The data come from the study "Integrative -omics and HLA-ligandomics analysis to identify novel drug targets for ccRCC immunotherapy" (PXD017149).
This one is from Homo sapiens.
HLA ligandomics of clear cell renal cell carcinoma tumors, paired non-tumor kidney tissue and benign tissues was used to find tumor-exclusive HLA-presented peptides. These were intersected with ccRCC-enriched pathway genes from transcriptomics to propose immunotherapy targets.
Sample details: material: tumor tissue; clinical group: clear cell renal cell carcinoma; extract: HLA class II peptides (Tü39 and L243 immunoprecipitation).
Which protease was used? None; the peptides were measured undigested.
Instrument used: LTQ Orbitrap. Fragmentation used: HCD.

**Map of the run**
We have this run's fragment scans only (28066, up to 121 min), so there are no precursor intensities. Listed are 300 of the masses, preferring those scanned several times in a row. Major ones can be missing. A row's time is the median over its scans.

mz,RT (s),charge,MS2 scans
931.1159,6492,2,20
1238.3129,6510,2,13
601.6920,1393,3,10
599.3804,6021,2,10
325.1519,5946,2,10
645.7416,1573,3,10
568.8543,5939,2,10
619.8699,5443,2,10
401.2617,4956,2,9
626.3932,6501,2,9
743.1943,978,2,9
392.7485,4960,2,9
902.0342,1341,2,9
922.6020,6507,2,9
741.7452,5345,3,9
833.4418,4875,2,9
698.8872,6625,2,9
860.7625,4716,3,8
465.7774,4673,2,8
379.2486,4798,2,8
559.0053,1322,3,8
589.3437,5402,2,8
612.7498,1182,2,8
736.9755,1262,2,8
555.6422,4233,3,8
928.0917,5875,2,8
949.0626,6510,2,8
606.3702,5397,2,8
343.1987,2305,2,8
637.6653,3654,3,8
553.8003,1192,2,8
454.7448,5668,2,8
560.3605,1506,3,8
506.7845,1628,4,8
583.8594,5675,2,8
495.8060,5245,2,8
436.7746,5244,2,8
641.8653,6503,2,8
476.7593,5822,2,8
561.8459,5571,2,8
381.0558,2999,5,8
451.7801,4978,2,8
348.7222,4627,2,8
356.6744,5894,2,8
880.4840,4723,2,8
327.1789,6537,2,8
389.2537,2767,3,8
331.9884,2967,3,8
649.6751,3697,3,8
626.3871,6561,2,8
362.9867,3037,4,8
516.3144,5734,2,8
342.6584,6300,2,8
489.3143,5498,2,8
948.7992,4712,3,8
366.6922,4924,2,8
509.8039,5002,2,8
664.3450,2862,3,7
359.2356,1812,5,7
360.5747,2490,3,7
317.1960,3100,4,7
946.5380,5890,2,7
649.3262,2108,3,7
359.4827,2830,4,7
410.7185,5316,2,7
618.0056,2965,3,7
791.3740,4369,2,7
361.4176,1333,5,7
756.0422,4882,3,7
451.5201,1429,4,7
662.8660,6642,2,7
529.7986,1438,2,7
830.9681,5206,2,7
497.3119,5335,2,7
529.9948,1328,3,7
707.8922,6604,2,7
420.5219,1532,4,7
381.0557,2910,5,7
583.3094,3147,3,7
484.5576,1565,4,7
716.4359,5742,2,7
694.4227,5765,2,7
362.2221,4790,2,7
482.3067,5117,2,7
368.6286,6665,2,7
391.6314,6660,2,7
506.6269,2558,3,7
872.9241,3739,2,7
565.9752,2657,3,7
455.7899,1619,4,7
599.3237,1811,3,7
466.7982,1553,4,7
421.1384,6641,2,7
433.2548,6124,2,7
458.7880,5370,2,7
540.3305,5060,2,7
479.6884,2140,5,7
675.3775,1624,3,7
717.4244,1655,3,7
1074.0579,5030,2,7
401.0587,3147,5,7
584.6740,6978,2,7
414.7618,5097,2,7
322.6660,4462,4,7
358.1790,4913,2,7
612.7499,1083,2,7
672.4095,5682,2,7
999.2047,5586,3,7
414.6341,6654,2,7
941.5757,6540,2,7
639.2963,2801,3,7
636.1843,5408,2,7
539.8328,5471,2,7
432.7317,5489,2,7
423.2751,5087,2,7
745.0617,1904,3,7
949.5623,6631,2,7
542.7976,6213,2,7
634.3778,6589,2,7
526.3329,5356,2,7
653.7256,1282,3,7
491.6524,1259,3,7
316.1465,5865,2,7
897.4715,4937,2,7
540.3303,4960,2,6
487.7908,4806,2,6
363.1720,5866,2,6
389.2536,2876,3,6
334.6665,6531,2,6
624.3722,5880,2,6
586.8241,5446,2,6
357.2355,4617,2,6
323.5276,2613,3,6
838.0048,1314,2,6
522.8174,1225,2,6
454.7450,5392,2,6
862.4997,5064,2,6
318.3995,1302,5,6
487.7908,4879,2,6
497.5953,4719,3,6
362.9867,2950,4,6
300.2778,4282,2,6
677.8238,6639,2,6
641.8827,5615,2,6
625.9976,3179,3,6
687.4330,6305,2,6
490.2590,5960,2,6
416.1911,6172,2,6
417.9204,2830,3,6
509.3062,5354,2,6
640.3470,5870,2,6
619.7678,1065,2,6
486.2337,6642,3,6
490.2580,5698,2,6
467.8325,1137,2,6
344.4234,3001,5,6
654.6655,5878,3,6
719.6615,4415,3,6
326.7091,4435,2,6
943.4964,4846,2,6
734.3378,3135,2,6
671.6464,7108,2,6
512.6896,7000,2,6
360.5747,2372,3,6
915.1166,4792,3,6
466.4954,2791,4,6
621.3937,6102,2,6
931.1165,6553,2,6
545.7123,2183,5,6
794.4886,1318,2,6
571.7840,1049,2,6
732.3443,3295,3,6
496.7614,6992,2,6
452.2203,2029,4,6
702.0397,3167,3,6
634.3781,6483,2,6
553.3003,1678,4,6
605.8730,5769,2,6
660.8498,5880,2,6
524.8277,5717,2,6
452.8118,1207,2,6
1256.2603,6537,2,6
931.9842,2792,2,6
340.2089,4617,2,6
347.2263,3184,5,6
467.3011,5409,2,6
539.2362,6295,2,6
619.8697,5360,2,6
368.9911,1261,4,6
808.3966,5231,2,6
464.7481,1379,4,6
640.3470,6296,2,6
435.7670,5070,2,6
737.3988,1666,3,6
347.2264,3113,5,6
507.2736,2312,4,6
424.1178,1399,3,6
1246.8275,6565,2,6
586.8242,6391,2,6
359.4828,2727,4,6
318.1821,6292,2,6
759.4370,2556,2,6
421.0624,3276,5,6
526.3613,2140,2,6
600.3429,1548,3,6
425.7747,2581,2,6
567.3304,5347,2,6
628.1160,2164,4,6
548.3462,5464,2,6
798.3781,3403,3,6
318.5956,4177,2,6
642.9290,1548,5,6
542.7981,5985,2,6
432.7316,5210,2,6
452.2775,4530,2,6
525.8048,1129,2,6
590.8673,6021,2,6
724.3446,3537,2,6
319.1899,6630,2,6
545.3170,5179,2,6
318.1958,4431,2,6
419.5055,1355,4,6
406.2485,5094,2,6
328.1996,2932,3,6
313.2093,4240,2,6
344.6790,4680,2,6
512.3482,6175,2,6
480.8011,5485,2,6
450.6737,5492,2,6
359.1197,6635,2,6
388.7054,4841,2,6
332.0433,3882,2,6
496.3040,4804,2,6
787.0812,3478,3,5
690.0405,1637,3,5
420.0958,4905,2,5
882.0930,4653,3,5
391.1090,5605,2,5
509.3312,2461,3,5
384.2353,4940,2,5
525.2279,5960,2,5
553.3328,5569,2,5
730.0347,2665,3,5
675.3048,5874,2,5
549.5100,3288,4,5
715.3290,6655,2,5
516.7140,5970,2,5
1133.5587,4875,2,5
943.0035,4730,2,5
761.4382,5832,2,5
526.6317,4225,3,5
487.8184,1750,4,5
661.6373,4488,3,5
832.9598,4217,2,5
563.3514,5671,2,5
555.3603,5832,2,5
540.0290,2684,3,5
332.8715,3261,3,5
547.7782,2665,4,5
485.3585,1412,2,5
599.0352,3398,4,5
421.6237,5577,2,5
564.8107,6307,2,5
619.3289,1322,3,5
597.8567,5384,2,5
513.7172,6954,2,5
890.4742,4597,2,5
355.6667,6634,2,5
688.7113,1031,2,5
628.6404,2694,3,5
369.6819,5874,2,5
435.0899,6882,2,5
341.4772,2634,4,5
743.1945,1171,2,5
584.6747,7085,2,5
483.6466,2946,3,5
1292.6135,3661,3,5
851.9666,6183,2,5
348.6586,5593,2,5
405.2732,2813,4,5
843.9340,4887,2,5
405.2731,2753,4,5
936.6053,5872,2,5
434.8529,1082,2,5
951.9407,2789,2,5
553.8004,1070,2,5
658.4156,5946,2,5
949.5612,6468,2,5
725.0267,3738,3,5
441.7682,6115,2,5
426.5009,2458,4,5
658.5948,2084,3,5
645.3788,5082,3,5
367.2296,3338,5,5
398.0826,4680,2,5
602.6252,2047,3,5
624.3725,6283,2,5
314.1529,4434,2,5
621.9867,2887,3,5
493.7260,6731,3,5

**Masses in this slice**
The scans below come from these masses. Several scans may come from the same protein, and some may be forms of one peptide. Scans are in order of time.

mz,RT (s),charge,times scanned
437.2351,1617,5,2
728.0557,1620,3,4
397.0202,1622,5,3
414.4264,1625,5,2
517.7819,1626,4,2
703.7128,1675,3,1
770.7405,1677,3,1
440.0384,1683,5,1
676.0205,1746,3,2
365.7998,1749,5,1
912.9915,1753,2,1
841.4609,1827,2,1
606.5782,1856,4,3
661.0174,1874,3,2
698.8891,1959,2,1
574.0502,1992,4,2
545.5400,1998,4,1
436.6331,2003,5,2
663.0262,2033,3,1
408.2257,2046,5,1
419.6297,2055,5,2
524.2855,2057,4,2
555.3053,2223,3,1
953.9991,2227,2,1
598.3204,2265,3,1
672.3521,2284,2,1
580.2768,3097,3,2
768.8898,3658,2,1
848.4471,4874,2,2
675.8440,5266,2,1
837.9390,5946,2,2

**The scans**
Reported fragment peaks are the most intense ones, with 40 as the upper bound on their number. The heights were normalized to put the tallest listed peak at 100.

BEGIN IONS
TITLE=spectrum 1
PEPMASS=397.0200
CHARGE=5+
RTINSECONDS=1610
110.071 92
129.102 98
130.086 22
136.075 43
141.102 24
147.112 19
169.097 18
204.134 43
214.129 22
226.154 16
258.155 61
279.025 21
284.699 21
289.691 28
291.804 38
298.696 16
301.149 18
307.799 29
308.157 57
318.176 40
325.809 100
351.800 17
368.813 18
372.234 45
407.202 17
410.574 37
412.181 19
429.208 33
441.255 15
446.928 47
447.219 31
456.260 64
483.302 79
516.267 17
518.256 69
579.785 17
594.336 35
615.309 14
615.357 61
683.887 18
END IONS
Peak assignments: 147.112 is y1+, 204.134 is y2+, 318.176 is y3+, 447.219 is y4+, 518.256 is y5+, 615.309 is y6+, 308.157 is y6++, 579.785 is y10++, 258.155 is b2+, 483.302 is b4+, 298.696 is b5++, 615.357 is b10++, 410.574 is b10+++, 683.887 is b11++, 456.260 is b11+++, 129.102 is y1-H2O+, 130.086 is y1-NH3+, 301.149 is y3-NH3+, 429.208 is y4-H2O+, 289.691 is b5-H2O++, 141.102 is int PA-CO, 169.097 is int PA, 226.154 is int PK, 407.202 is int YSR, 412.181 is int PAEN, 110.071 is imm. H, 136.075 is imm. Y
Best match: RTPKIQVYSRHPAENGK
Est. probability: 0.99

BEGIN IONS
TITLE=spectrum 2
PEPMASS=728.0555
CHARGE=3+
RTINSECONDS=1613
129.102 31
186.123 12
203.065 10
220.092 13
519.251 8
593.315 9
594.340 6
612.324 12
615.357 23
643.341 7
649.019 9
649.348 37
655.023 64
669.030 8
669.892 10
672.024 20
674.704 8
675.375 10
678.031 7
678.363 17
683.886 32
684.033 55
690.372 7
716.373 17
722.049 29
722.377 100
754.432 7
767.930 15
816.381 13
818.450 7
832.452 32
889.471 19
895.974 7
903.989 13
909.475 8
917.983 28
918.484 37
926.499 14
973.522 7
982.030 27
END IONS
Compared with scan 1, this peptide measures about 201.08 Da heavier. Shared peaks include scan 1's b10++ and b11++. Moved by the same mass: scan 1's y3+ to 519.251 (y5+ here), y6+ to 816.381 (y8+ here).
Peak assignments: 220.092 is y2+, 519.251 is y5+, 816.381 is y8+, 615.357 is b10++, 683.886 is b11++, 767.930 is b13++, 832.452 is b14++, 889.471 is b15++, 917.983 is b16++, 982.030 is b17++, 203.065 is y2-NH3+, 675.375 is b11-NH3++, 909.475 is b16-NH3++, 973.522 is b17-NH3++, 722.049 is precursor-H2O+++, 722.377 is precursor-NH3+++, 186.123 is int GK, 918.484 is b16++ iso1
Best match: RTPKIQVYSRHPAENGKSN
Est. probability: 0.90

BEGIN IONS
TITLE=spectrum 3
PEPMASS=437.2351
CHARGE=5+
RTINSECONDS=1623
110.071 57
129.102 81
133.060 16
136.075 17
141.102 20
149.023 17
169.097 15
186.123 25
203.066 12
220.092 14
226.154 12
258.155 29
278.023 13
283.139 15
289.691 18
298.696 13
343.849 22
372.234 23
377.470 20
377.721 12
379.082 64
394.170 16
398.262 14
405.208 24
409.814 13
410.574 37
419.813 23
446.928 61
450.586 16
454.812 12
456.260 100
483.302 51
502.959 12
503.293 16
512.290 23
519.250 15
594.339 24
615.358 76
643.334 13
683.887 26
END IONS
The same neutral mass as scan 2, at another charge and at about the same time. Shared peaks include scan 2's b10++, b11++, y2+ and y5+.
Peak assignments: 133.060 is y1+, 220.092 is y2+, 405.208 is y4+, 519.250 is y5+, 258.155 is b2+, 483.302 is b4+, 298.696 is b5++, 615.358 is b10++, 410.574 is b10+++, 683.887 is b11++, 456.260 is b11+++, 512.290 is b13+++, 203.066 is y2-NH3+, 289.691 is b5-H2O++, 141.102 is int PA-CO, 169.097 is int PA, 186.123 is int GK, 226.154 is int PK, 110.071 is imm. H, 136.075 is imm. Y
Best match: RTPKIQVYSRHPAENGKSN
Est. probability: 0.99

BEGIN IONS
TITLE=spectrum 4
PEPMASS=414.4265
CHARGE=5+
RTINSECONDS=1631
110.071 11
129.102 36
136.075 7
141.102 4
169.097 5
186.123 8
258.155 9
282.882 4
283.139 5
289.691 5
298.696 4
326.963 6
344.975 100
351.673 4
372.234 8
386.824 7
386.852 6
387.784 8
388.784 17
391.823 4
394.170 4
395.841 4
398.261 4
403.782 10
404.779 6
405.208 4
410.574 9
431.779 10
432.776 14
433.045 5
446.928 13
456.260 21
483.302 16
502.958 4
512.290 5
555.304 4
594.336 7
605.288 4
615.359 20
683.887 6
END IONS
Against scan 1, this peptide measures about 87.03 Da heavier. Recurring here: that scan's b2+, b4+, b5++, b10++, b10+++, b11++ and b11+++. Shifted by that mass, divided by the ion's charge: that scan's y3+ to 405.208 (y4+ here), y5+ to 605.288 (y6+ here), y6++ to 351.673 (y7++ here).
Peak assignments: 405.208 is y4+, 605.288 is y6+, 351.673 is y7++, 258.155 is b2+, 483.302 is b4+, 298.696 is b5++, 615.359 is b10++, 410.574 is b10+++, 683.887 is b11++, 456.260 is b11+++, 512.290 is b13+++, 555.304 is b14+++, 289.691 is b5-H2O++, 110.071 is imm. H, 136.075 is imm. Y
Best match: RTPKIQVYSRHPAENGKS
Est. probability: 0.90

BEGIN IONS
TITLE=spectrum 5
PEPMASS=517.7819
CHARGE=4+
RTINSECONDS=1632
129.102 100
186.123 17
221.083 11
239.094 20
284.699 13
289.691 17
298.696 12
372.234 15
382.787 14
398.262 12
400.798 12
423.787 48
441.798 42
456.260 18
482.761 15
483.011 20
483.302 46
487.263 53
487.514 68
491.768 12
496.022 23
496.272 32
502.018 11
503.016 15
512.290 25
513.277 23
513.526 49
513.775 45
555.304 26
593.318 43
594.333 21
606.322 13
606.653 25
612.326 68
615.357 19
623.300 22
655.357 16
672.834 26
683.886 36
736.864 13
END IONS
Same neutral mass as scan 4, at another charge and at about the same time. Recurring here: scan 4's b4+, b5++, b10++, b11++, b11+++, b13+++ and b14+++.
Peak assignments: 623.300 is y11++, 672.834 is y12++, 736.864 is y13++, 483.302 is b4+, 298.696 is b5++, 615.357 is b10++, 683.886 is b11++, 456.260 is b11+++, 512.290 is b13+++, 555.304 is b14+++, 593.318 is b15+++, 612.326 is b16+++, 289.691 is b5-H2O++, 513.277 is precursor-H2O++++, 513.526 is precursor-NH3++++, 513.775 is precursor-NH3++++ iso1
Best match: RTPKIQVYSRHPAENGKS
Est. probability: 0.99

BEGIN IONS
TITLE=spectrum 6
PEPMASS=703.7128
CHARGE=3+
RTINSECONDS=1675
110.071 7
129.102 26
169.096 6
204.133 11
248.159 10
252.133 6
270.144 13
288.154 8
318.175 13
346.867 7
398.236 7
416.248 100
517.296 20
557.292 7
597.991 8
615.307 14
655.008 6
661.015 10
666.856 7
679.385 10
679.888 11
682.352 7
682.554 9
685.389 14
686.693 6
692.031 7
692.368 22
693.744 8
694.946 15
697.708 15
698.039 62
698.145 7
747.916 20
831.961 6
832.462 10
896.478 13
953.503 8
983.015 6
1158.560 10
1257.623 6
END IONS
Compared with scan 1, the neutral mass is about 128.05 Da heavier. Shared peaks include scan 1's y2+, y3+ and y6+. Moved by the same mass, divided by the ion's charge: that scan's b10++ to 679.385 (b11++ here), b11++ to 747.916 (b12++ here).
Peak assignments: 204.133 is y2+, 318.175 is y3+, 615.307 is y6+, 1158.560 is y10+, 1257.623 is y11+, 679.385 is b11++, 747.916 is b12++, 831.961 is b14++, 896.478 is b15++, 953.503 is b16++, 129.102 is y1-H2O+, 697.708 is precursor-H2O+++, 698.039 is precursor-NH3+++, 110.071 is imm. H, 679.888 is b11++ iso1, 832.462 is b14++ iso1
Best match: QRTPKIQVYSRHPAENGK
Est. probability: 0.90

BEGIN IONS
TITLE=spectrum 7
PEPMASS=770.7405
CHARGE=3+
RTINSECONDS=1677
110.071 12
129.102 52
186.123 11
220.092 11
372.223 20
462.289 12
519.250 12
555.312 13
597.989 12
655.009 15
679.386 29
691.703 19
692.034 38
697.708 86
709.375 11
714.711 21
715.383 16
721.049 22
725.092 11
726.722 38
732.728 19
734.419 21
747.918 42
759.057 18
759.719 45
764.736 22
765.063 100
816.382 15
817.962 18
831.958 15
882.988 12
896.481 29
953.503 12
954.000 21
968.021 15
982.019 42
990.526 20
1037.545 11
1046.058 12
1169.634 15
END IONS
Against scan 2, the neutral mass is about 128.05 Da heavier. Shared peaks include that scan's y2+, y5+ and y8+. Moved by the same mass, divided by the ion's charge: scan 2's b10++ to 679.386 (b11++ here), b11++ to 747.918 (b12++ here), b13++ to 831.958 (b14++ here), b14++ to 896.481 (b15++ here), b15++ to 953.503 (b16++ here).
Peak assignments: 220.092 is y2+, 519.250 is y5+, 816.382 is y8+, 679.386 is b11++, 747.918 is b12++, 831.958 is b14++, 896.481 is b15++, 953.503 is b16++, 982.019 is b17++, 1046.058 is b18++, 954.000 is y17-H2O++, 1037.545 is b18-NH3++, 764.736 is precursor-H2O+++, 765.063 is precursor-NH3+++, 110.071 is imm. H
Best match: QRTPKIQVYSRHPAENGKSN
Est. probability: 0.90

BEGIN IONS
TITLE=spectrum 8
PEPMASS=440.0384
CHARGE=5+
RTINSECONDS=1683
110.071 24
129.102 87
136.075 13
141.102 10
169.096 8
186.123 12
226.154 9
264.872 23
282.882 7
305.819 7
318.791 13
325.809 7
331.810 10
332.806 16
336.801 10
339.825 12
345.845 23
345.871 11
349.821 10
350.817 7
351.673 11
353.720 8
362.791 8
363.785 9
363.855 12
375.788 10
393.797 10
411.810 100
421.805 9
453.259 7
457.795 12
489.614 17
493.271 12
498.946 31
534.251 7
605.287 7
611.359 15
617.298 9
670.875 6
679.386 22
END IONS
Relative to scan 5, this peptide measures about 128.06 Da heavier. Moved by the same mass, divided by the ion's charge: that scan's b4+ to 611.359 (b5+ here), b10++ to 679.386 (b11++ here), b11+++ to 498.946 (b12+++ here).
Peak assignments: 534.251 is y5+, 605.287 is y6+, 351.673 is y7++, 611.359 is b5+, 679.386 is b11++, 453.259 is b11+++, 498.946 is b12+++, 353.720 is b6-H2O++, 670.875 is b11-NH3++, 110.071 is imm. H, 136.075 is imm. Y
Best match: QRTPKIQVYSRHPAENGKS
Est. probability: 0.90

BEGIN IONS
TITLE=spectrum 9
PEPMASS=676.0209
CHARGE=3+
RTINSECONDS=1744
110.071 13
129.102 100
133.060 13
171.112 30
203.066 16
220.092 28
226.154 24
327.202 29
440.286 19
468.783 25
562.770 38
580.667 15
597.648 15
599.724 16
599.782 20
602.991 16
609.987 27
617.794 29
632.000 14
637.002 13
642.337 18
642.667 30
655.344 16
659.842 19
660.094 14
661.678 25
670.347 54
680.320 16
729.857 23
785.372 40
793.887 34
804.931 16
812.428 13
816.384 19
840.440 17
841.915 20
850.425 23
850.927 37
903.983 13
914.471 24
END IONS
Relative to scan 3, the neutral mass is about 156.10 Da lighter. The peaks in common include that scan's y1+ and y2+. Shifted by that mass: that scan's b4+ to 327.202 (b3+ here).
Peak assignments: 133.060 is y1+, 220.092 is y2+, 816.384 is y8+, 680.320 is y12++, 729.857 is y13++, 793.887 is y14++, 850.425 is y15++, 914.471 is y16++, 609.987 is y16+++, 642.337 is y17+++, 327.202 is b3+, 440.286 is b4+, 903.983 is b16++, 203.066 is y2-NH3+, 785.372 is y14-NH3++, 841.915 is y15-NH3++, 171.112 is a2+, 670.347 is precursor-NH3+++, 226.154 is int PK, 110.071 is imm. H, 642.667 is y17+++ iso1, 850.927 is y15++ iso1
Best match: TPKIQVYSRHPAENGKSN
Est. probability: 0.90

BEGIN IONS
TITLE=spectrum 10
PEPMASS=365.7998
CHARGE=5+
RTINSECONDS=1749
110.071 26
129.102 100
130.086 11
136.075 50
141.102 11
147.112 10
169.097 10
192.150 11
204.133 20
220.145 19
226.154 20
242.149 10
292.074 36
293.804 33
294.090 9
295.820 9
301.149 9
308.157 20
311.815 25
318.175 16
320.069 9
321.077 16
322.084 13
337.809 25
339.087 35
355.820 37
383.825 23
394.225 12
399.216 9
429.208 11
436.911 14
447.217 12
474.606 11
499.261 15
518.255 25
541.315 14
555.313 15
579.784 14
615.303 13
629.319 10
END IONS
Compared with scan 1, this peptide measures about 156.10 Da lighter. The peaks in common include that scan's y1+, y2+, y3+, y4+, y5+, y6+, y6++ and y10++.
Peak assignments: 147.112 is y1+, 204.133 is y2+, 318.175 is y3+, 447.217 is y4+, 518.255 is y5+, 615.303 is y6+, 308.157 is y6++, 579.784 is y10++, 629.319 is y11++, 129.102 is y1-H2O+, 130.086 is y1-NH3+, 301.149 is y3-NH3+, 429.208 is y4-H2O+, 110.071 is imm. H, 136.075 is imm. Y
Best match: TPKIQVYSRHPAENGK
Est. probability: 0.99

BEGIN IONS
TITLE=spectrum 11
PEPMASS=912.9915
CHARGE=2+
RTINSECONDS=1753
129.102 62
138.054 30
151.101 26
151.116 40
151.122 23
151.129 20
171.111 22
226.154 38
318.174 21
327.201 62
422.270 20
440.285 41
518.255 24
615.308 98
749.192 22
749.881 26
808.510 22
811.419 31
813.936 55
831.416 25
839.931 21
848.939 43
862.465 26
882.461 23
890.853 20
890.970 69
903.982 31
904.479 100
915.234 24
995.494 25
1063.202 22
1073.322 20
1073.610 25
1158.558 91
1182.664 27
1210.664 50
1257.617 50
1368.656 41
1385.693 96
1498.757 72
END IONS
The same neutral mass as scan 10, at another charge and at about the same time. Recurring here: that scan's y3+, y5+ and y6+.
Peak assignments: 318.174 is y3+, 518.255 is y5+, 615.308 is y6+, 995.494 is y9+, 1158.558 is y10+, 1257.617 is y11+, 1385.693 is y12+, 1498.757 is y13+, 749.881 is y13++, 813.936 is y14++, 862.465 is y15++, 327.201 is b3+, 440.285 is b4+, 1073.610 is b9+, 1210.664 is b10+, 811.419 is b14++, 839.931 is b15++, 129.102 is y1-H2O+, 1368.656 is y12-NH3+, 422.270 is b4-H2O+, 831.416 is b15-NH3++, 171.111 is a2+, 1182.664 is a10+, 903.982 is precursor-H2O++, 904.479 is precursor-NH3++, 226.154 is int PK
Best match: TPKIQVYSRHPAENGK
Est. probability: 0.99

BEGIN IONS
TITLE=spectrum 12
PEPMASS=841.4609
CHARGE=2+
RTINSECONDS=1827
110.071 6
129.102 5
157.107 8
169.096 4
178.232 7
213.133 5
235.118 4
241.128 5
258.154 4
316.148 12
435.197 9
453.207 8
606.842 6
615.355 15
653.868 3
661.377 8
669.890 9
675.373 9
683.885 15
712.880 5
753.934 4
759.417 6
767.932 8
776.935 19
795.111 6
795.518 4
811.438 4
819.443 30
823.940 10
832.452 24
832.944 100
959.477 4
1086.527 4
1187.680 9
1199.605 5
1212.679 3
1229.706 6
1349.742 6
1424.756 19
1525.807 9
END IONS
Relative to scan 1, this peptide measures about 299.16 Da lighter. The peaks in common include scan 1's b2+, b10++ and b11++. Shifted by that mass: scan 1's y6+ to 316.148 (y3+ here).
Peak assignments: 316.148 is y3+, 453.207 is y4+, 1086.527 is y9+, 1199.605 is y10+, 1424.756 is y12+, 712.880 is y12++, 1525.807 is y13+, 258.154 is b2+, 1229.706 is b10+, 615.355 is b10++, 683.885 is b11++, 767.932 is b13++, 435.197 is y4-H2O+, 241.128 is b2-NH3+, 1212.679 is b10-NH3+, 606.842 is b10-NH3++, 1349.742 is b11-NH3+, 675.373 is b11-NH3++, 759.417 is b13-NH3++, 832.452 is precursor-H2O++, 832.944 is precursor-NH3++, 169.096 is int PA, 235.118 is int HP, 110.071 is imm. H
Best match: RTPKIQVYSRHPAE
Est. probability: 0.99

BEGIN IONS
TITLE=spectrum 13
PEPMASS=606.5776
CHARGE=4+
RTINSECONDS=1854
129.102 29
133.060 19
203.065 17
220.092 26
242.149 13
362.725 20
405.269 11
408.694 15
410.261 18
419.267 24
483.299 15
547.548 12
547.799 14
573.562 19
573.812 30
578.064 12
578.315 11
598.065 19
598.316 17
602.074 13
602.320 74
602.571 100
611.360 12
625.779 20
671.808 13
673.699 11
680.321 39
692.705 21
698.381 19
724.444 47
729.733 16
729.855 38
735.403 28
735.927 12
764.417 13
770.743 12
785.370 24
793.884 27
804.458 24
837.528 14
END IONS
Compared with scan 7, this peptide measures about 113.08 Da heavier. Recurring here: scan 7's y2+. Moved by the same mass, divided by the ion's charge: scan 7's b11++ to 735.927 (b12++ here), b12++ to 804.458 (b13++ here).
Peak assignments: 133.060 is y1+, 220.092 is y2+, 408.694 is y8++, 680.321 is y12++, 729.855 is y13++, 793.884 is y14++, 770.743 is y20+++, 242.149 is b2+, 724.444 is b6+, 362.725 is b6++, 837.528 is b7+, 419.267 is b7++, 483.299 is b8++, 735.927 is b12++, 804.458 is b13++, 673.699 is b17+++, 692.705 is b18+++, 735.403 is b19+++, 764.417 is b20+++, 203.065 is y2-NH3+, 671.808 is y12-NH3++, 785.370 is y14-NH3++, 410.261 is b7-H2O++, 602.074 is precursor-H2O++++, 602.320 is precursor-NH3++++, 602.571 is precursor-NH3++++ iso1
Best match: IQRTPKIQVYSRHPAENGKSN
Est. probability: 0.99

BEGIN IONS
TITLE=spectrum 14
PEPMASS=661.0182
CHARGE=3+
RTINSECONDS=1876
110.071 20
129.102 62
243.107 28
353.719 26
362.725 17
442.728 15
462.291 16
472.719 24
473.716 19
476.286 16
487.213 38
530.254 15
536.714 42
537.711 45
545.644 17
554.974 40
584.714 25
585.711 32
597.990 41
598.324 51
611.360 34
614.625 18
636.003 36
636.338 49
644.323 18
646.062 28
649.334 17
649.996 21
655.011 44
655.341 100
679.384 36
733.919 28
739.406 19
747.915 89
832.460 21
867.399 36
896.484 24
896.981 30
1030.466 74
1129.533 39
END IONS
Compared with scan 6, this peptide measures about 128.08 Da lighter. The peaks in common include that scan's b11++, b12++ and b15++. Shifted by that mass: that scan's y6+ to 487.213 (y5+ here), y10+ to 1030.466 (y9+ here), y11+ to 1129.533 (y10+ here).
Peak assignments: 487.213 is y5+, 867.399 is y8+, 1030.466 is y9+, 1129.533 is y10+, 611.360 is b5+, 362.725 is b6++, 476.286 is b8++, 679.384 is b11++, 747.915 is b12++, 896.484 is b15++, 353.719 is b6-H2O++, 739.406 is b12-NH3++, 655.011 is precursor-H2O+++, 655.341 is precursor-NH3+++, 110.071 is imm. H, 896.981 is b15++ iso1
Best match: QRTPKIQVYSRHPAENG
Est. probability: 0.99

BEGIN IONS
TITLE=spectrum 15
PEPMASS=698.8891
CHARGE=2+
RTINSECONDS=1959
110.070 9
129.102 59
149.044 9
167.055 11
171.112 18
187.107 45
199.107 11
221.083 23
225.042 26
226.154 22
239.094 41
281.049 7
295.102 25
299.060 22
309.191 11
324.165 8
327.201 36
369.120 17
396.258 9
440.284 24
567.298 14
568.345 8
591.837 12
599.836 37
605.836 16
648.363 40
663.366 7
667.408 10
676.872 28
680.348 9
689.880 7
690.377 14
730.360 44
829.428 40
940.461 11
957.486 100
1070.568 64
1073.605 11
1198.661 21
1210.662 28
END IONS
Relative to scan 11, this peptide measures about 428.20 Da lighter. Shared peaks include that scan's b3+, b4+, b9+ and b10+. Shifted by that mass: that scan's y6+ to 187.107 (y2+ here), y9+ to 567.298 (y5+ here), y10+ to 730.360 (y6+ here), y11+ to 829.428 (y7+ here), y12+ to 957.486 (y8+ here).
Peak assignments: 187.107 is y2+, 324.165 is y3+, 567.298 is y5+, 730.360 is y6+, 829.428 is y7+, 957.486 is y8+, 1070.568 is y9+, 1198.661 is y10+, 599.836 is y10++, 648.363 is y11++, 199.107 is b2+, 327.201 is b3+, 440.284 is b4+, 568.345 is b5+, 667.408 is b6+, 1073.605 is b9+, 1210.662 is b10+, 605.836 is b10++, 940.461 is y8-NH3+, 309.191 is b3-H2O+, 171.112 is a2+, 689.880 is precursor-H2O++, 690.377 is precursor-NH3++, 226.154 is int PK, 110.070 is imm. H
Best match: TPKIQVYSRHPA
Est. probability: 0.99

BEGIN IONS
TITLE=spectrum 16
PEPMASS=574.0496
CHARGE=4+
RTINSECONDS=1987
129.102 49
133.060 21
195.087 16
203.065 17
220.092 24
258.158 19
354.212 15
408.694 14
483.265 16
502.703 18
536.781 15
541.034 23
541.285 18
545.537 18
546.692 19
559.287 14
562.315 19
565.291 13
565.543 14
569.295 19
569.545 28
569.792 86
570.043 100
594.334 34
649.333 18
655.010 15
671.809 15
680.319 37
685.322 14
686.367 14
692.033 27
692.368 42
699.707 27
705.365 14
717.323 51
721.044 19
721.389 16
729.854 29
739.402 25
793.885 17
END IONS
Relative to scan 3, the neutral mass is about 111.03 Da heavier. The peaks in common include scan 3's y1+ and y2+. Shifted by that mass, divided by the ion's charge: scan 3's b4+ to 594.334 (b5+ here), b5++ to 354.212 (b6++ here), b11++ to 739.402 (b12++ here).
Peak assignments: 133.060 is y1+, 220.092 is y2+, 408.694 is y8++, 680.319 is y12++, 729.854 is y13++, 793.885 is y14++, 594.334 is b5+, 354.212 is b6++, 739.402 is b12++, 649.333 is b17+++, 692.033 is b18+++, 721.044 is b19+++, 203.065 is y2-NH3+, 671.809 is y12-NH3++, 569.545 is precursor-H2O++++, 569.792 is precursor-NH3++++, 570.043 is precursor-NH3++++ iso1, 692.368 is b18+++ iso1
Best match: [-17.0265]-QRTPKIQVYSRHPAENGKSN
Est. probability: 0.90

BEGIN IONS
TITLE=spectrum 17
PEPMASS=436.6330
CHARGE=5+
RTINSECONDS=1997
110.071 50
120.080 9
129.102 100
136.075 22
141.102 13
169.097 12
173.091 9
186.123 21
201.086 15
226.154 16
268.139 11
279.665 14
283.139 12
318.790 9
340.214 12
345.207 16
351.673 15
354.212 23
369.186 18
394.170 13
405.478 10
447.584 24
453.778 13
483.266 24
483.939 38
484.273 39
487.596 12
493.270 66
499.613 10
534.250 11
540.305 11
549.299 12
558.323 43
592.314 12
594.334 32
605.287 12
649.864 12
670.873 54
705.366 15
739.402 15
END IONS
Compared with scan 8, this peptide measures about 17.03 Da lighter. Shared peaks include scan 8's y5+, y6+ and y7++. Moved by the same mass, divided by the ion's charge: scan 8's b5+ to 594.334, b11++ to 670.873, b11+++ to 447.584, b12+++ to 493.270.
Peak assignments: 534.250 is y5+, 605.287 is y6+, 351.673 is y7++, 268.139 is b2+, 369.186 is b3+, 594.334 is b5+, 354.212 is b6++, 670.873 is b11++, 447.584 is b11+++, 739.402 is b12++, 493.270 is b12+++, 592.314 is b15+++, 345.207 is b6-H2O++, 540.305 is b9-H2O++, 141.102 is int PA-CO, 169.097 is int PA, 173.091 is int AE-CO, 186.123 is int GK, 201.086 is int AE, 226.154 is int PK, 110.071 is imm. H, 136.075 is imm. Y
Best match: [-17.0265]-QRTPKIQVYSRHPAENGKS
Est. probability: 0.99

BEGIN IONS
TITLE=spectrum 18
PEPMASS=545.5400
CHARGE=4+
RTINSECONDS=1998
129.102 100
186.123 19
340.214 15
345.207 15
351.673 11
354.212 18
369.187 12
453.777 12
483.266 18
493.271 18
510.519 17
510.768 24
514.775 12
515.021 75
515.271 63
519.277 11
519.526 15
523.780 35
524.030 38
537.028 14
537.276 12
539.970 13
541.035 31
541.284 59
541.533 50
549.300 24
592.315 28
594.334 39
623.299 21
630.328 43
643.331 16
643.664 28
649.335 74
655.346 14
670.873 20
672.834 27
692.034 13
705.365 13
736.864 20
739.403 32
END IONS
Same neutral mass as scan 17, at another charge and at about the same time. Recurring here: scan 17's b3+, b5+, b6++, b11++, b12++, b12+++, b15+++ and y7++.
Peak assignments: 351.673 is y7++, 623.299 is y11++, 672.834 is y12++, 736.864 is y13++, 369.187 is b3+, 594.334 is b5+, 354.212 is b6++, 670.873 is b11++, 739.403 is b12++, 493.271 is b12+++, 592.315 is b15+++, 630.328 is b16+++, 649.335 is b17+++, 692.034 is b18+++, 345.207 is b6-H2O++, 541.035 is precursor-H2O++++, 541.284 is precursor-NH3++++, 186.123 is int GK, 541.533 is precursor-NH3++++ iso1
Best match: [-17.0265]-QRTPKIQVYSRHPAENGKS
Est. probability: 0.99

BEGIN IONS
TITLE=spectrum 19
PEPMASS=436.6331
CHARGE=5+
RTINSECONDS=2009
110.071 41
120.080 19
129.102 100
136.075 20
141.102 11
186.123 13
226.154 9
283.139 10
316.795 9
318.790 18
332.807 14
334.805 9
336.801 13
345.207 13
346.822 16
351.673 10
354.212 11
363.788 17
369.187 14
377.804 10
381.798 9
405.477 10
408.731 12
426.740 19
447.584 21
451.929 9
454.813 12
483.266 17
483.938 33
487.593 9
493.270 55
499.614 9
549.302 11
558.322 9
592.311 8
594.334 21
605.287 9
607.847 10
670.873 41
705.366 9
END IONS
The same precursor as scan 17 and at about the same time. Shared peaks include that scan's b5+, b6++, b11++, b11+++, b12+++, b15+++, y6+ and y7++.
Peak assignments: 605.287 is y6+, 351.673 is y7++, 369.187 is b3+, 594.334 is b5+, 354.212 is b6++, 549.302 is b9++, 670.873 is b11++, 447.584 is b11+++, 493.270 is b12+++, 592.311 is b15+++, 345.207 is b6-H2O++, 110.071 is imm. H, 136.075 is imm. Y
Best match: [-17.0265]-QRTPKIQVYSRHPAENGKS
Est. probability: 0.90

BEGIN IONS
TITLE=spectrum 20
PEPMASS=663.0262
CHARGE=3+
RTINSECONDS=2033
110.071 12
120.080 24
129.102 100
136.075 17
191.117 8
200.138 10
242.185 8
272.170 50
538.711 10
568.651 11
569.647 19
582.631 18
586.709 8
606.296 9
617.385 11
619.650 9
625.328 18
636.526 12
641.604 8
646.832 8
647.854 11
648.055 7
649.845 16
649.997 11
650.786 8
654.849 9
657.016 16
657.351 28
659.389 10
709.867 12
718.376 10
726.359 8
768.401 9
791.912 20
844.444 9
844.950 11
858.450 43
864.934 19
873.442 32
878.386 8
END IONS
Peak assignments: 272.170 is y2+, 768.401 is y7+, 649.845 is y12++, 718.376 is y13++, 791.912 is y14++, 873.442 is y15++, 582.631 is y15+++, 625.328 is y16+++, 242.185 is b2+, 858.450 is b15++, 709.867 is y13-NH3++, 864.934 is y15-NH3++, 657.016 is precursor-H2O+++, 657.351 is precursor-NH3+++, 110.071 is imm. H, 120.080 is imm. F, 136.075 is imm. Y
Best match: LKYFHTSVSRPGRGEPR
Est. probability: 0.90

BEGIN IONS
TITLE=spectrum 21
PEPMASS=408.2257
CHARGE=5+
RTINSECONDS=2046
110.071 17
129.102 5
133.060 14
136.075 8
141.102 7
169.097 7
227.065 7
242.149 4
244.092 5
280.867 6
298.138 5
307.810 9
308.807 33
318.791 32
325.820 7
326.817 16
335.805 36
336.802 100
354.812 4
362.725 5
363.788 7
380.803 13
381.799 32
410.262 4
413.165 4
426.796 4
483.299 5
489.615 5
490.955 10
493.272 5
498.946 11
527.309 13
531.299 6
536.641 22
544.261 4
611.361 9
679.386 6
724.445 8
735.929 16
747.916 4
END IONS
Relative to scan 13, this peptide measures about 386.19 Da lighter. Recurring here: that scan's b2+, b6+, b6++, b8++, b12++ and y1+.
Peak assignments: 133.060 is y1+, 242.149 is b2+, 724.445 is b6+, 362.725 is b6++, 483.299 is b8++, 735.929 is b12++, 490.955 is b12+++, 536.641 is b13+++, 244.092 is y2-H2O+, 413.165 is y4-NH3+, 410.262 is b7-H2O++, 298.138 is int PAE, 544.261 is int YSRH, 110.071 is imm. H, 136.075 is imm. Y
Best match: IQRTPKIQVYSRHPAEN
Est. probability: 0.90

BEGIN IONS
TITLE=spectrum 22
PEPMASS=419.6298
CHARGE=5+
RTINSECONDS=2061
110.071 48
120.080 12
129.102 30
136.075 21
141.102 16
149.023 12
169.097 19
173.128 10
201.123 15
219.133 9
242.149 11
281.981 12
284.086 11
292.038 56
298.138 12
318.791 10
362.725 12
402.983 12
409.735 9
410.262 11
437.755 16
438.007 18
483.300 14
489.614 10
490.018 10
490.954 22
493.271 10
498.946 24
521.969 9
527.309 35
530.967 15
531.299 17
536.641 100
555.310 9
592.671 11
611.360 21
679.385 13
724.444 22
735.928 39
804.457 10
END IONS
Relative to scan 21, this peptide measures about 57.02 Da heavier. The peaks in common include that scan's b2+, b6+, b6++, b8++, b12++, b12+++ and b13+++.
Peak assignments: 242.149 is b2+, 724.444 is b6+, 362.725 is b6++, 483.300 is b8++, 735.928 is b12++, 490.954 is b12+++, 804.457 is b13++, 536.641 is b13+++, 592.671 is b15+++, 410.262 is b7-H2O++, 141.102 is int PA-CO, 169.097 is int PA, 298.138 is int PAE, 110.071 is imm. H, 136.075 is imm. Y
Best match: IQRTPKIQVYSRHPAENG
Est. probability: 0.90

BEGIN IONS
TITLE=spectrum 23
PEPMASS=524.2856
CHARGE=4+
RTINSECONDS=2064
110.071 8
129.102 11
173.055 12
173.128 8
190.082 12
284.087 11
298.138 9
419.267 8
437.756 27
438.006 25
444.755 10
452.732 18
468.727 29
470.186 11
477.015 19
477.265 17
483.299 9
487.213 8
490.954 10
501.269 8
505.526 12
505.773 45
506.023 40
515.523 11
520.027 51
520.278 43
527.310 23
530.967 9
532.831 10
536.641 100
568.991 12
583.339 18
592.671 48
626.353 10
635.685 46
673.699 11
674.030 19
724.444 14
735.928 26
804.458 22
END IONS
Same neutral mass as scan 22, in a different charge state and at about the same time. Shared peaks include scan 22's b6+, b8++, b12++, b12+++, b13++, b13+++ and b15+++.
Peak assignments: 190.082 is y2+, 487.213 is y5+, 724.444 is b6+, 419.267 is b7++, 483.299 is b8++, 532.831 is b9++, 735.928 is b12++, 490.954 is b12+++, 804.458 is b13++, 536.641 is b13+++, 568.991 is b14+++, 592.671 is b15+++, 635.685 is b16+++, 673.699 is b17+++, 173.055 is y2-NH3+, 470.186 is y5-NH3+, 520.027 is precursor-NH3++++, 298.138 is int PAE, 110.071 is imm. H, 520.278 is precursor-NH3++++ iso1, 674.030 is b17+++ iso1
Best match: IQRTPKIQVYSRHPAENG
Est. probability: 0.99

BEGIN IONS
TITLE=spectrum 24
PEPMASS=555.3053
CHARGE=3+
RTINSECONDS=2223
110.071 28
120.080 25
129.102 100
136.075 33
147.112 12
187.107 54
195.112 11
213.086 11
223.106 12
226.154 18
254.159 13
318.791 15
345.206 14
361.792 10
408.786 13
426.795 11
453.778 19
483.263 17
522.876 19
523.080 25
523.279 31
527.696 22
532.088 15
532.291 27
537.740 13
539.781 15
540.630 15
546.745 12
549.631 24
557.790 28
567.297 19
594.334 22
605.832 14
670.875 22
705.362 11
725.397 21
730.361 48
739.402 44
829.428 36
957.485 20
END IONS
Against scan 17, the neutral mass is about 515.23 Da lighter. The peaks in common include that scan's b5+, b11++ and b12++.
Peak assignments: 187.107 is y2+, 567.297 is y5+, 730.361 is y6+, 829.428 is y7+, 957.485 is y8+, 594.334 is b5+, 670.875 is b11++, 739.402 is b12++, 345.206 is b6-H2O++, 549.631 is precursor-NH3+++, 110.071 is imm. H, 136.075 is imm. Y
Best match: [-17.0265]-QRTPKIQVYSRHPA
Est. probability: 0.99

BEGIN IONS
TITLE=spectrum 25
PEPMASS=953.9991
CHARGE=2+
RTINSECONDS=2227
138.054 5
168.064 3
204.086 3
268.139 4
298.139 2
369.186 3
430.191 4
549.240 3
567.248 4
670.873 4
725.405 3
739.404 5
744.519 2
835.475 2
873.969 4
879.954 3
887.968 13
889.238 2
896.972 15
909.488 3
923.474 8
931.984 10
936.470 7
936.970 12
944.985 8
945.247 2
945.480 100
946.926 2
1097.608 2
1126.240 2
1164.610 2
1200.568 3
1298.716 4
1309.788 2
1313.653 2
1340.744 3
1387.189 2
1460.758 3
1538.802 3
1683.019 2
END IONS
Compared with scan 24, the neutral mass is about 243.09 Da heavier. Shared peaks include scan 24's b11++ and b12++. Moved by the same mass: scan 24's y2+ to 430.191 (y4+ here), y8+ to 1200.568 (y10+ here).
Peak assignments: 430.191 is y4+, 567.248 is y5+, 1200.568 is y10+, 1313.653 is y11+, 1538.802 is y13+, 268.139 is b2+, 369.186 is b3+, 835.475 is b7+, 1097.608 is b9+, 1340.744 is b11+, 670.873 is b11++, 739.404 is b12++, 887.968 is b15++, 549.240 is y5-H2O+, 1460.758 is b12-NH3+, 944.985 is precursor-H2O++, 945.480 is precursor-NH3++, 298.139 is int PAE
Best match: [-17.0265]-QRTPKIQVYSRHPAEN
Est. probability: 0.99

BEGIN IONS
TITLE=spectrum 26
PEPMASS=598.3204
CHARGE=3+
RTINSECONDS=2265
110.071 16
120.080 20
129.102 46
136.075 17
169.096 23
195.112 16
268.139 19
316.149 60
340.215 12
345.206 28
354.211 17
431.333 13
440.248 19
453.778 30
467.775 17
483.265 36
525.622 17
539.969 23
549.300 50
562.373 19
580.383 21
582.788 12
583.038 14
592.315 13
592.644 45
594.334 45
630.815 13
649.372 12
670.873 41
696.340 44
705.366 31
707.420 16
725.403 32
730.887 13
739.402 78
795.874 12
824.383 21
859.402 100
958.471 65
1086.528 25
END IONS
Against scan 25, this peptide measures about 114.04 Da lighter. Shared peaks include scan 25's b2+, b11++ and b12++. Moved by the same mass: scan 25's y4+ to 316.149 (y3+ here), y10+ to 1086.528 (y9+ here).
Peak assignments: 316.149 is y3+, 696.340 is y6+, 859.402 is y7+, 958.471 is y8+, 1086.528 is y9+, 268.139 is b2+, 594.334 is b5+, 707.420 is b6+, 354.211 is b6++, 467.775 is b8++, 670.873 is b11++, 739.402 is b12++, 345.206 is b6-H2O++, 730.887 is b12-NH3++, 592.315 is precursor-H2O+++, 592.644 is precursor-NH3+++, 169.096 is int PA, 110.071 is imm. H, 136.075 is imm. Y
Best match: [-17.0265]-QRTPKIQVYSRHPAE
Est. probability: 0.99

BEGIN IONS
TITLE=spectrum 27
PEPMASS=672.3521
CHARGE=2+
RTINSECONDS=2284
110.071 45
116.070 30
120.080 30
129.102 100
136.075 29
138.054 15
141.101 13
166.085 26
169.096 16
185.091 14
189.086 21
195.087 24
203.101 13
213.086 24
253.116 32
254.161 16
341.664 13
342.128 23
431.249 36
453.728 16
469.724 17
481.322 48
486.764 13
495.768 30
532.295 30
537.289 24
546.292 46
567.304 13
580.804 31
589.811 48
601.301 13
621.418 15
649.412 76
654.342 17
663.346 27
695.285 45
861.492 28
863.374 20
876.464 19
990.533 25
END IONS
Peak assignments: 166.085 is y1+, 253.116 is y2+, 695.285 is y6+, 863.374 is y8+, 254.161 is b2+, 481.322 is b4+, 649.412 is b6+, 861.492 is b8+, 431.249 is b8++, 990.533 is b9+, 495.768 is b9++, 546.292 is b10++, 589.811 is b11++, 486.764 is b9-H2O++, 537.289 is b10-H2O++, 580.804 is b11-H2O++, 621.418 is a6+, 663.346 is precursor-H2O++, 141.101 is int PA-CO, 169.096 is int PA, 185.091 is int PD-CO, 189.086 is int TS, 213.086 is int PD, 342.128 is int PDE, 120.080 is imm. F
Best match: PRVKPAPDETSF
Est. probability: 0.99

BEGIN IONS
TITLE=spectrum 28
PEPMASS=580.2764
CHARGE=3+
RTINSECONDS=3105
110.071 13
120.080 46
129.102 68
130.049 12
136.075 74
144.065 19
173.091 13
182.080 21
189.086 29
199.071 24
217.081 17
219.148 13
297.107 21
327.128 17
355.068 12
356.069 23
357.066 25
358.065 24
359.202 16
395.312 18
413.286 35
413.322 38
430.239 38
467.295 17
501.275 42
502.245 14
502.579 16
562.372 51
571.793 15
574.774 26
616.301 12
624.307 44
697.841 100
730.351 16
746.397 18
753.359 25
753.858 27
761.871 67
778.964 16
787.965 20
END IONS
Peak assignments: 359.202 is y3+, 430.239 is y4+, 501.275 is y5+, 616.301 is y6+, 730.351 is y7+, 574.774 is y10++, 624.307 is y11++, 697.841 is y12++, 761.871 is y13++, 217.081 is b2+, 753.359 is y13-NH3++, 199.071 is b2-H2O+, 327.128 is b3-H2O+, 189.086 is a2+, 120.080 is imm. F, 753.858 is y13-NH3++ iso1
Best match: DTQFVRFDNDAASPR
Est. probability: 0.99

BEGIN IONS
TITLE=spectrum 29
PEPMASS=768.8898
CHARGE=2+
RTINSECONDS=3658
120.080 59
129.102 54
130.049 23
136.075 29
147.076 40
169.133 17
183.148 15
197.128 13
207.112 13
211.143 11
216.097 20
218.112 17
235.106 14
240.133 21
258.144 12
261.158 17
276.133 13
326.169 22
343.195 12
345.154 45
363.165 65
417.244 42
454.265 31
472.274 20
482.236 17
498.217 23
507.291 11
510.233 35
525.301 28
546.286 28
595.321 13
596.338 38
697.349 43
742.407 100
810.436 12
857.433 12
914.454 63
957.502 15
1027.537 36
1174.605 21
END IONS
Peak assignments: 147.076 is y1+, 218.112 is y2+, 417.244 is y4+, 546.286 is y5+, 742.407 is y7+, 857.433 is y8+, 914.454 is y9+, 1027.537 is y10+, 1174.605 is y11+, 235.106 is b2+, 363.165 is b3+, 510.233 is b4+, 130.049 is y1-NH3+, 345.154 is b3-H2O+, 207.112 is a2+, 482.236 is a4+, 169.133 is int PV-CO, 197.128 is int PV, 216.097 is int SQ, 240.133 is int EK-H2O, 258.144 is int EK, 261.158 is int FL, 276.133 is int QF, 326.169 is int PVE, 454.265 is int PVEK, 525.301 is int PVEKA, 596.338 is int PVEKAA, 120.080 is imm. F
Best match: FSQFLGDPVEKAAQ
Est. probability: 0.99

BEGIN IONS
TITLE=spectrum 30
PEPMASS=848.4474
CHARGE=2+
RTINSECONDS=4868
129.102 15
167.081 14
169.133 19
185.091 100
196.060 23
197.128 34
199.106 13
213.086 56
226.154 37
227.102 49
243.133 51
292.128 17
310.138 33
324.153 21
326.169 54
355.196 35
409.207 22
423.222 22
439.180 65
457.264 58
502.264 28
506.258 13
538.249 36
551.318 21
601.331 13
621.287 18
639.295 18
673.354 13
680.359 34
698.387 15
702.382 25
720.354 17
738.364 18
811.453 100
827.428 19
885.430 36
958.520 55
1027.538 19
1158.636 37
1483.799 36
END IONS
Peak assignments: 457.264 is y4+, 811.453 is y7+, 958.520 is y8+, 1158.636 is y10+, 1483.799 is y13+, 213.086 is b2+, 310.138 is b3+, 439.180 is b4+, 538.249 is b5+, 639.295 is b6+, 738.364 is b7+, 885.430 is b8+, 243.133 is y2-H2O+, 292.128 is b3-H2O+, 621.287 is b6-H2O+, 720.354 is b7-H2O+, 185.091 is a2+, 169.133 is int PV-CO, 197.128 is int PV, 199.106 is int PE-CO, 226.154 is int PK, 227.102 is int PE, 324.153 is int PPE, 326.169 is int PEV, 355.196 is int PKE, 423.222 is int PPEV, 502.264 is int FPKE, 551.318 is int PKEPV, 673.354 is int PEVTVF, 680.359 is int PKEPVE
Best match: DPPEVTVFPKEPVEL
Est. probability: 0.99

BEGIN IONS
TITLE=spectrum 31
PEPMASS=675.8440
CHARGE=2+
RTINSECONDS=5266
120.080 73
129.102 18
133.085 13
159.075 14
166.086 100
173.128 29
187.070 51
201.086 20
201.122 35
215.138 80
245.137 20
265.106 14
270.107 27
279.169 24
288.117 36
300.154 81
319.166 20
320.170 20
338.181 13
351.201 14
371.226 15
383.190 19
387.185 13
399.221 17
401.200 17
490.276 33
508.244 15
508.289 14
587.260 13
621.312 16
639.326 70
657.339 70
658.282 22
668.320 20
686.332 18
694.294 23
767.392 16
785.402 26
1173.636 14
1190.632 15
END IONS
Peak assignments: 166.086 is y1+, 279.169 is y2+, 187.070 is b2+, 300.154 is b3+, 399.221 is b4+, 686.332 is b7+, 785.402 is b8+, 668.320 is b7-H2O+, 767.392 is b8-H2O+, 159.075 is a2+, 371.226 is a4+, 270.107 is int TEG-H2O, 288.117 is int TEG, 387.185 is int VTEG, 401.200 is int AESL, 120.080 is imm. F
Best match: GELVTEGVAESLF
Est. probability: 0.99

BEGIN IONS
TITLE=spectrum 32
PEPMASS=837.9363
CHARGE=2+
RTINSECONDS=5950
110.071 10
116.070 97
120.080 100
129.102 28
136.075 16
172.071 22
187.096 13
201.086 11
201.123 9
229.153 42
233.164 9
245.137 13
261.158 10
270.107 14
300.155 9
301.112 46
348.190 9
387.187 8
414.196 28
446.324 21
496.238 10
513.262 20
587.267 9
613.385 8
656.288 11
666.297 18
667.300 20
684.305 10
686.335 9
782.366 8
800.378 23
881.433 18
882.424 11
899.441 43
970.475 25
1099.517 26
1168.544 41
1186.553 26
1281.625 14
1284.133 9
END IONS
Peak assignments: 116.070 is y1+, 229.153 is y2+, 172.071 is b2+, 301.112 is b3+, 414.196 is b4+, 513.262 is b5+, 800.378 is b8+, 899.441 is b9+, 970.475 is b10+, 1099.517 is b11+, 1186.553 is b12+, 496.238 is b5-NH3+, 782.366 is b8-H2O+, 881.433 is b9-H2O+, 1168.544 is b12-H2O+, 1281.625 is b13-H2O+, 201.086 is int AE, 201.123 is int VT, 233.164 is int LF-CO, 261.158 is int LF, 300.155 is int GEL, 348.190 is int SLF, 387.187 is int VTEG, 120.080 is imm. F
Best match: NGELVTEGVAESLFLP
Est. probability: 0.99

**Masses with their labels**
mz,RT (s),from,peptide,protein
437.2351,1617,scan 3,RTPKIQVYSRHPAENGKSN,B2M
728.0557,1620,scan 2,RTPKIQVYSRHPAENGKSN,B2M
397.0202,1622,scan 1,RTPKIQVYSRHPAENGK,B2M
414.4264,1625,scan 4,RTPKIQVYSRHPAENGKS,B2M
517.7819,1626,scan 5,RTPKIQVYSRHPAENGKS,B2M
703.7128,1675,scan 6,QRTPKIQVYSRHPAENGK,B2M
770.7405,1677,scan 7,QRTPKIQVYSRHPAENGKSN,B2M
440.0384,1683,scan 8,QRTPKIQVYSRHPAENGKS,B2M
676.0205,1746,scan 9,TPKIQVYSRHPAENGKSN,B2M
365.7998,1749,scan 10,TPKIQVYSRHPAENGK,B2M
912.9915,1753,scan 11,TPKIQVYSRHPAENGK,B2M
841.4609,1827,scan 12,RTPKIQVYSRHPAE,B2M
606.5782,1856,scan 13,IQRTPKIQVYSRHPAENGKSN,B2M
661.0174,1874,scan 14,QRTPKIQVYSRHPAENG,B2M
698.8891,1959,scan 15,TPKIQVYSRHPA,B2M
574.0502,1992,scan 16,[-17.0265]-QRTPKIQVYSRHPAENGKSN,B2M
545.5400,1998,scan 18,[-17.0265]-QRTPKIQVYSRHPAENGKS,B2M
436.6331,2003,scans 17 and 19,[-17.0265]-QRTPKIQVYSRHPAENGKS,B2M
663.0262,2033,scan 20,LKYFHTSVSRPGRGEPR,HLA-E
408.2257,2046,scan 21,IQRTPKIQVYSRHPAEN,B2M
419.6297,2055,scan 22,IQRTPKIQVYSRHPAENG,B2M
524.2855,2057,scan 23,IQRTPKIQVYSRHPAENG,B2M
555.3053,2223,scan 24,[-17.0265]-QRTPKIQVYSRHPA,B2M
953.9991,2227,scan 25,[-17.0265]-QRTPKIQVYSRHPAEN,B2M
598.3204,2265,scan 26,[-17.0265]-QRTPKIQVYSRHPAE,B2M
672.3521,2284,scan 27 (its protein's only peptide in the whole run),PRVKPAPDETSF,ILF2 (rests on one peptide)
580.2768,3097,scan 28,DTQFVRFDNDAASPR,HLA-E
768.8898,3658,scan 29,FSQFLGDPVEKAAQ,EFCAB14
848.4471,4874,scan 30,DPPEVTVFPKEPVEL,HLA-DPA1
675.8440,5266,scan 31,GELVTEGVAESLF,HLA-DPA1
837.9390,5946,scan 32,NGELVTEGVAESLFLP,HLA-DPA1

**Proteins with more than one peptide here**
- Scans 1, 2, 3, 4, 5, 6, 7, 8, 9, 10, 11, 12, 13, 14, 15, 16, 17, 18, 19, 21, 22, 23, 24, 25 and 26: 17 peptides of Beta-2-microglobulin (B2M, P61769). These scans cover residues 21-41 of its 119 residues.
- Scans 20 and 28: 2 peptides of HLA class I histocompatibility antigen, alpha chain E (HLA-E, P13747). These scans cover residues 26-42 and 51-65 of its 358 residues.
- Scans 30, 31 and 32: 3 peptides of HLA class II histocompatibility antigen, DP alpha 1 chain (HLA-DPA1, P20036). These scans cover residues 116-130 and 155-170 of its 260 residues.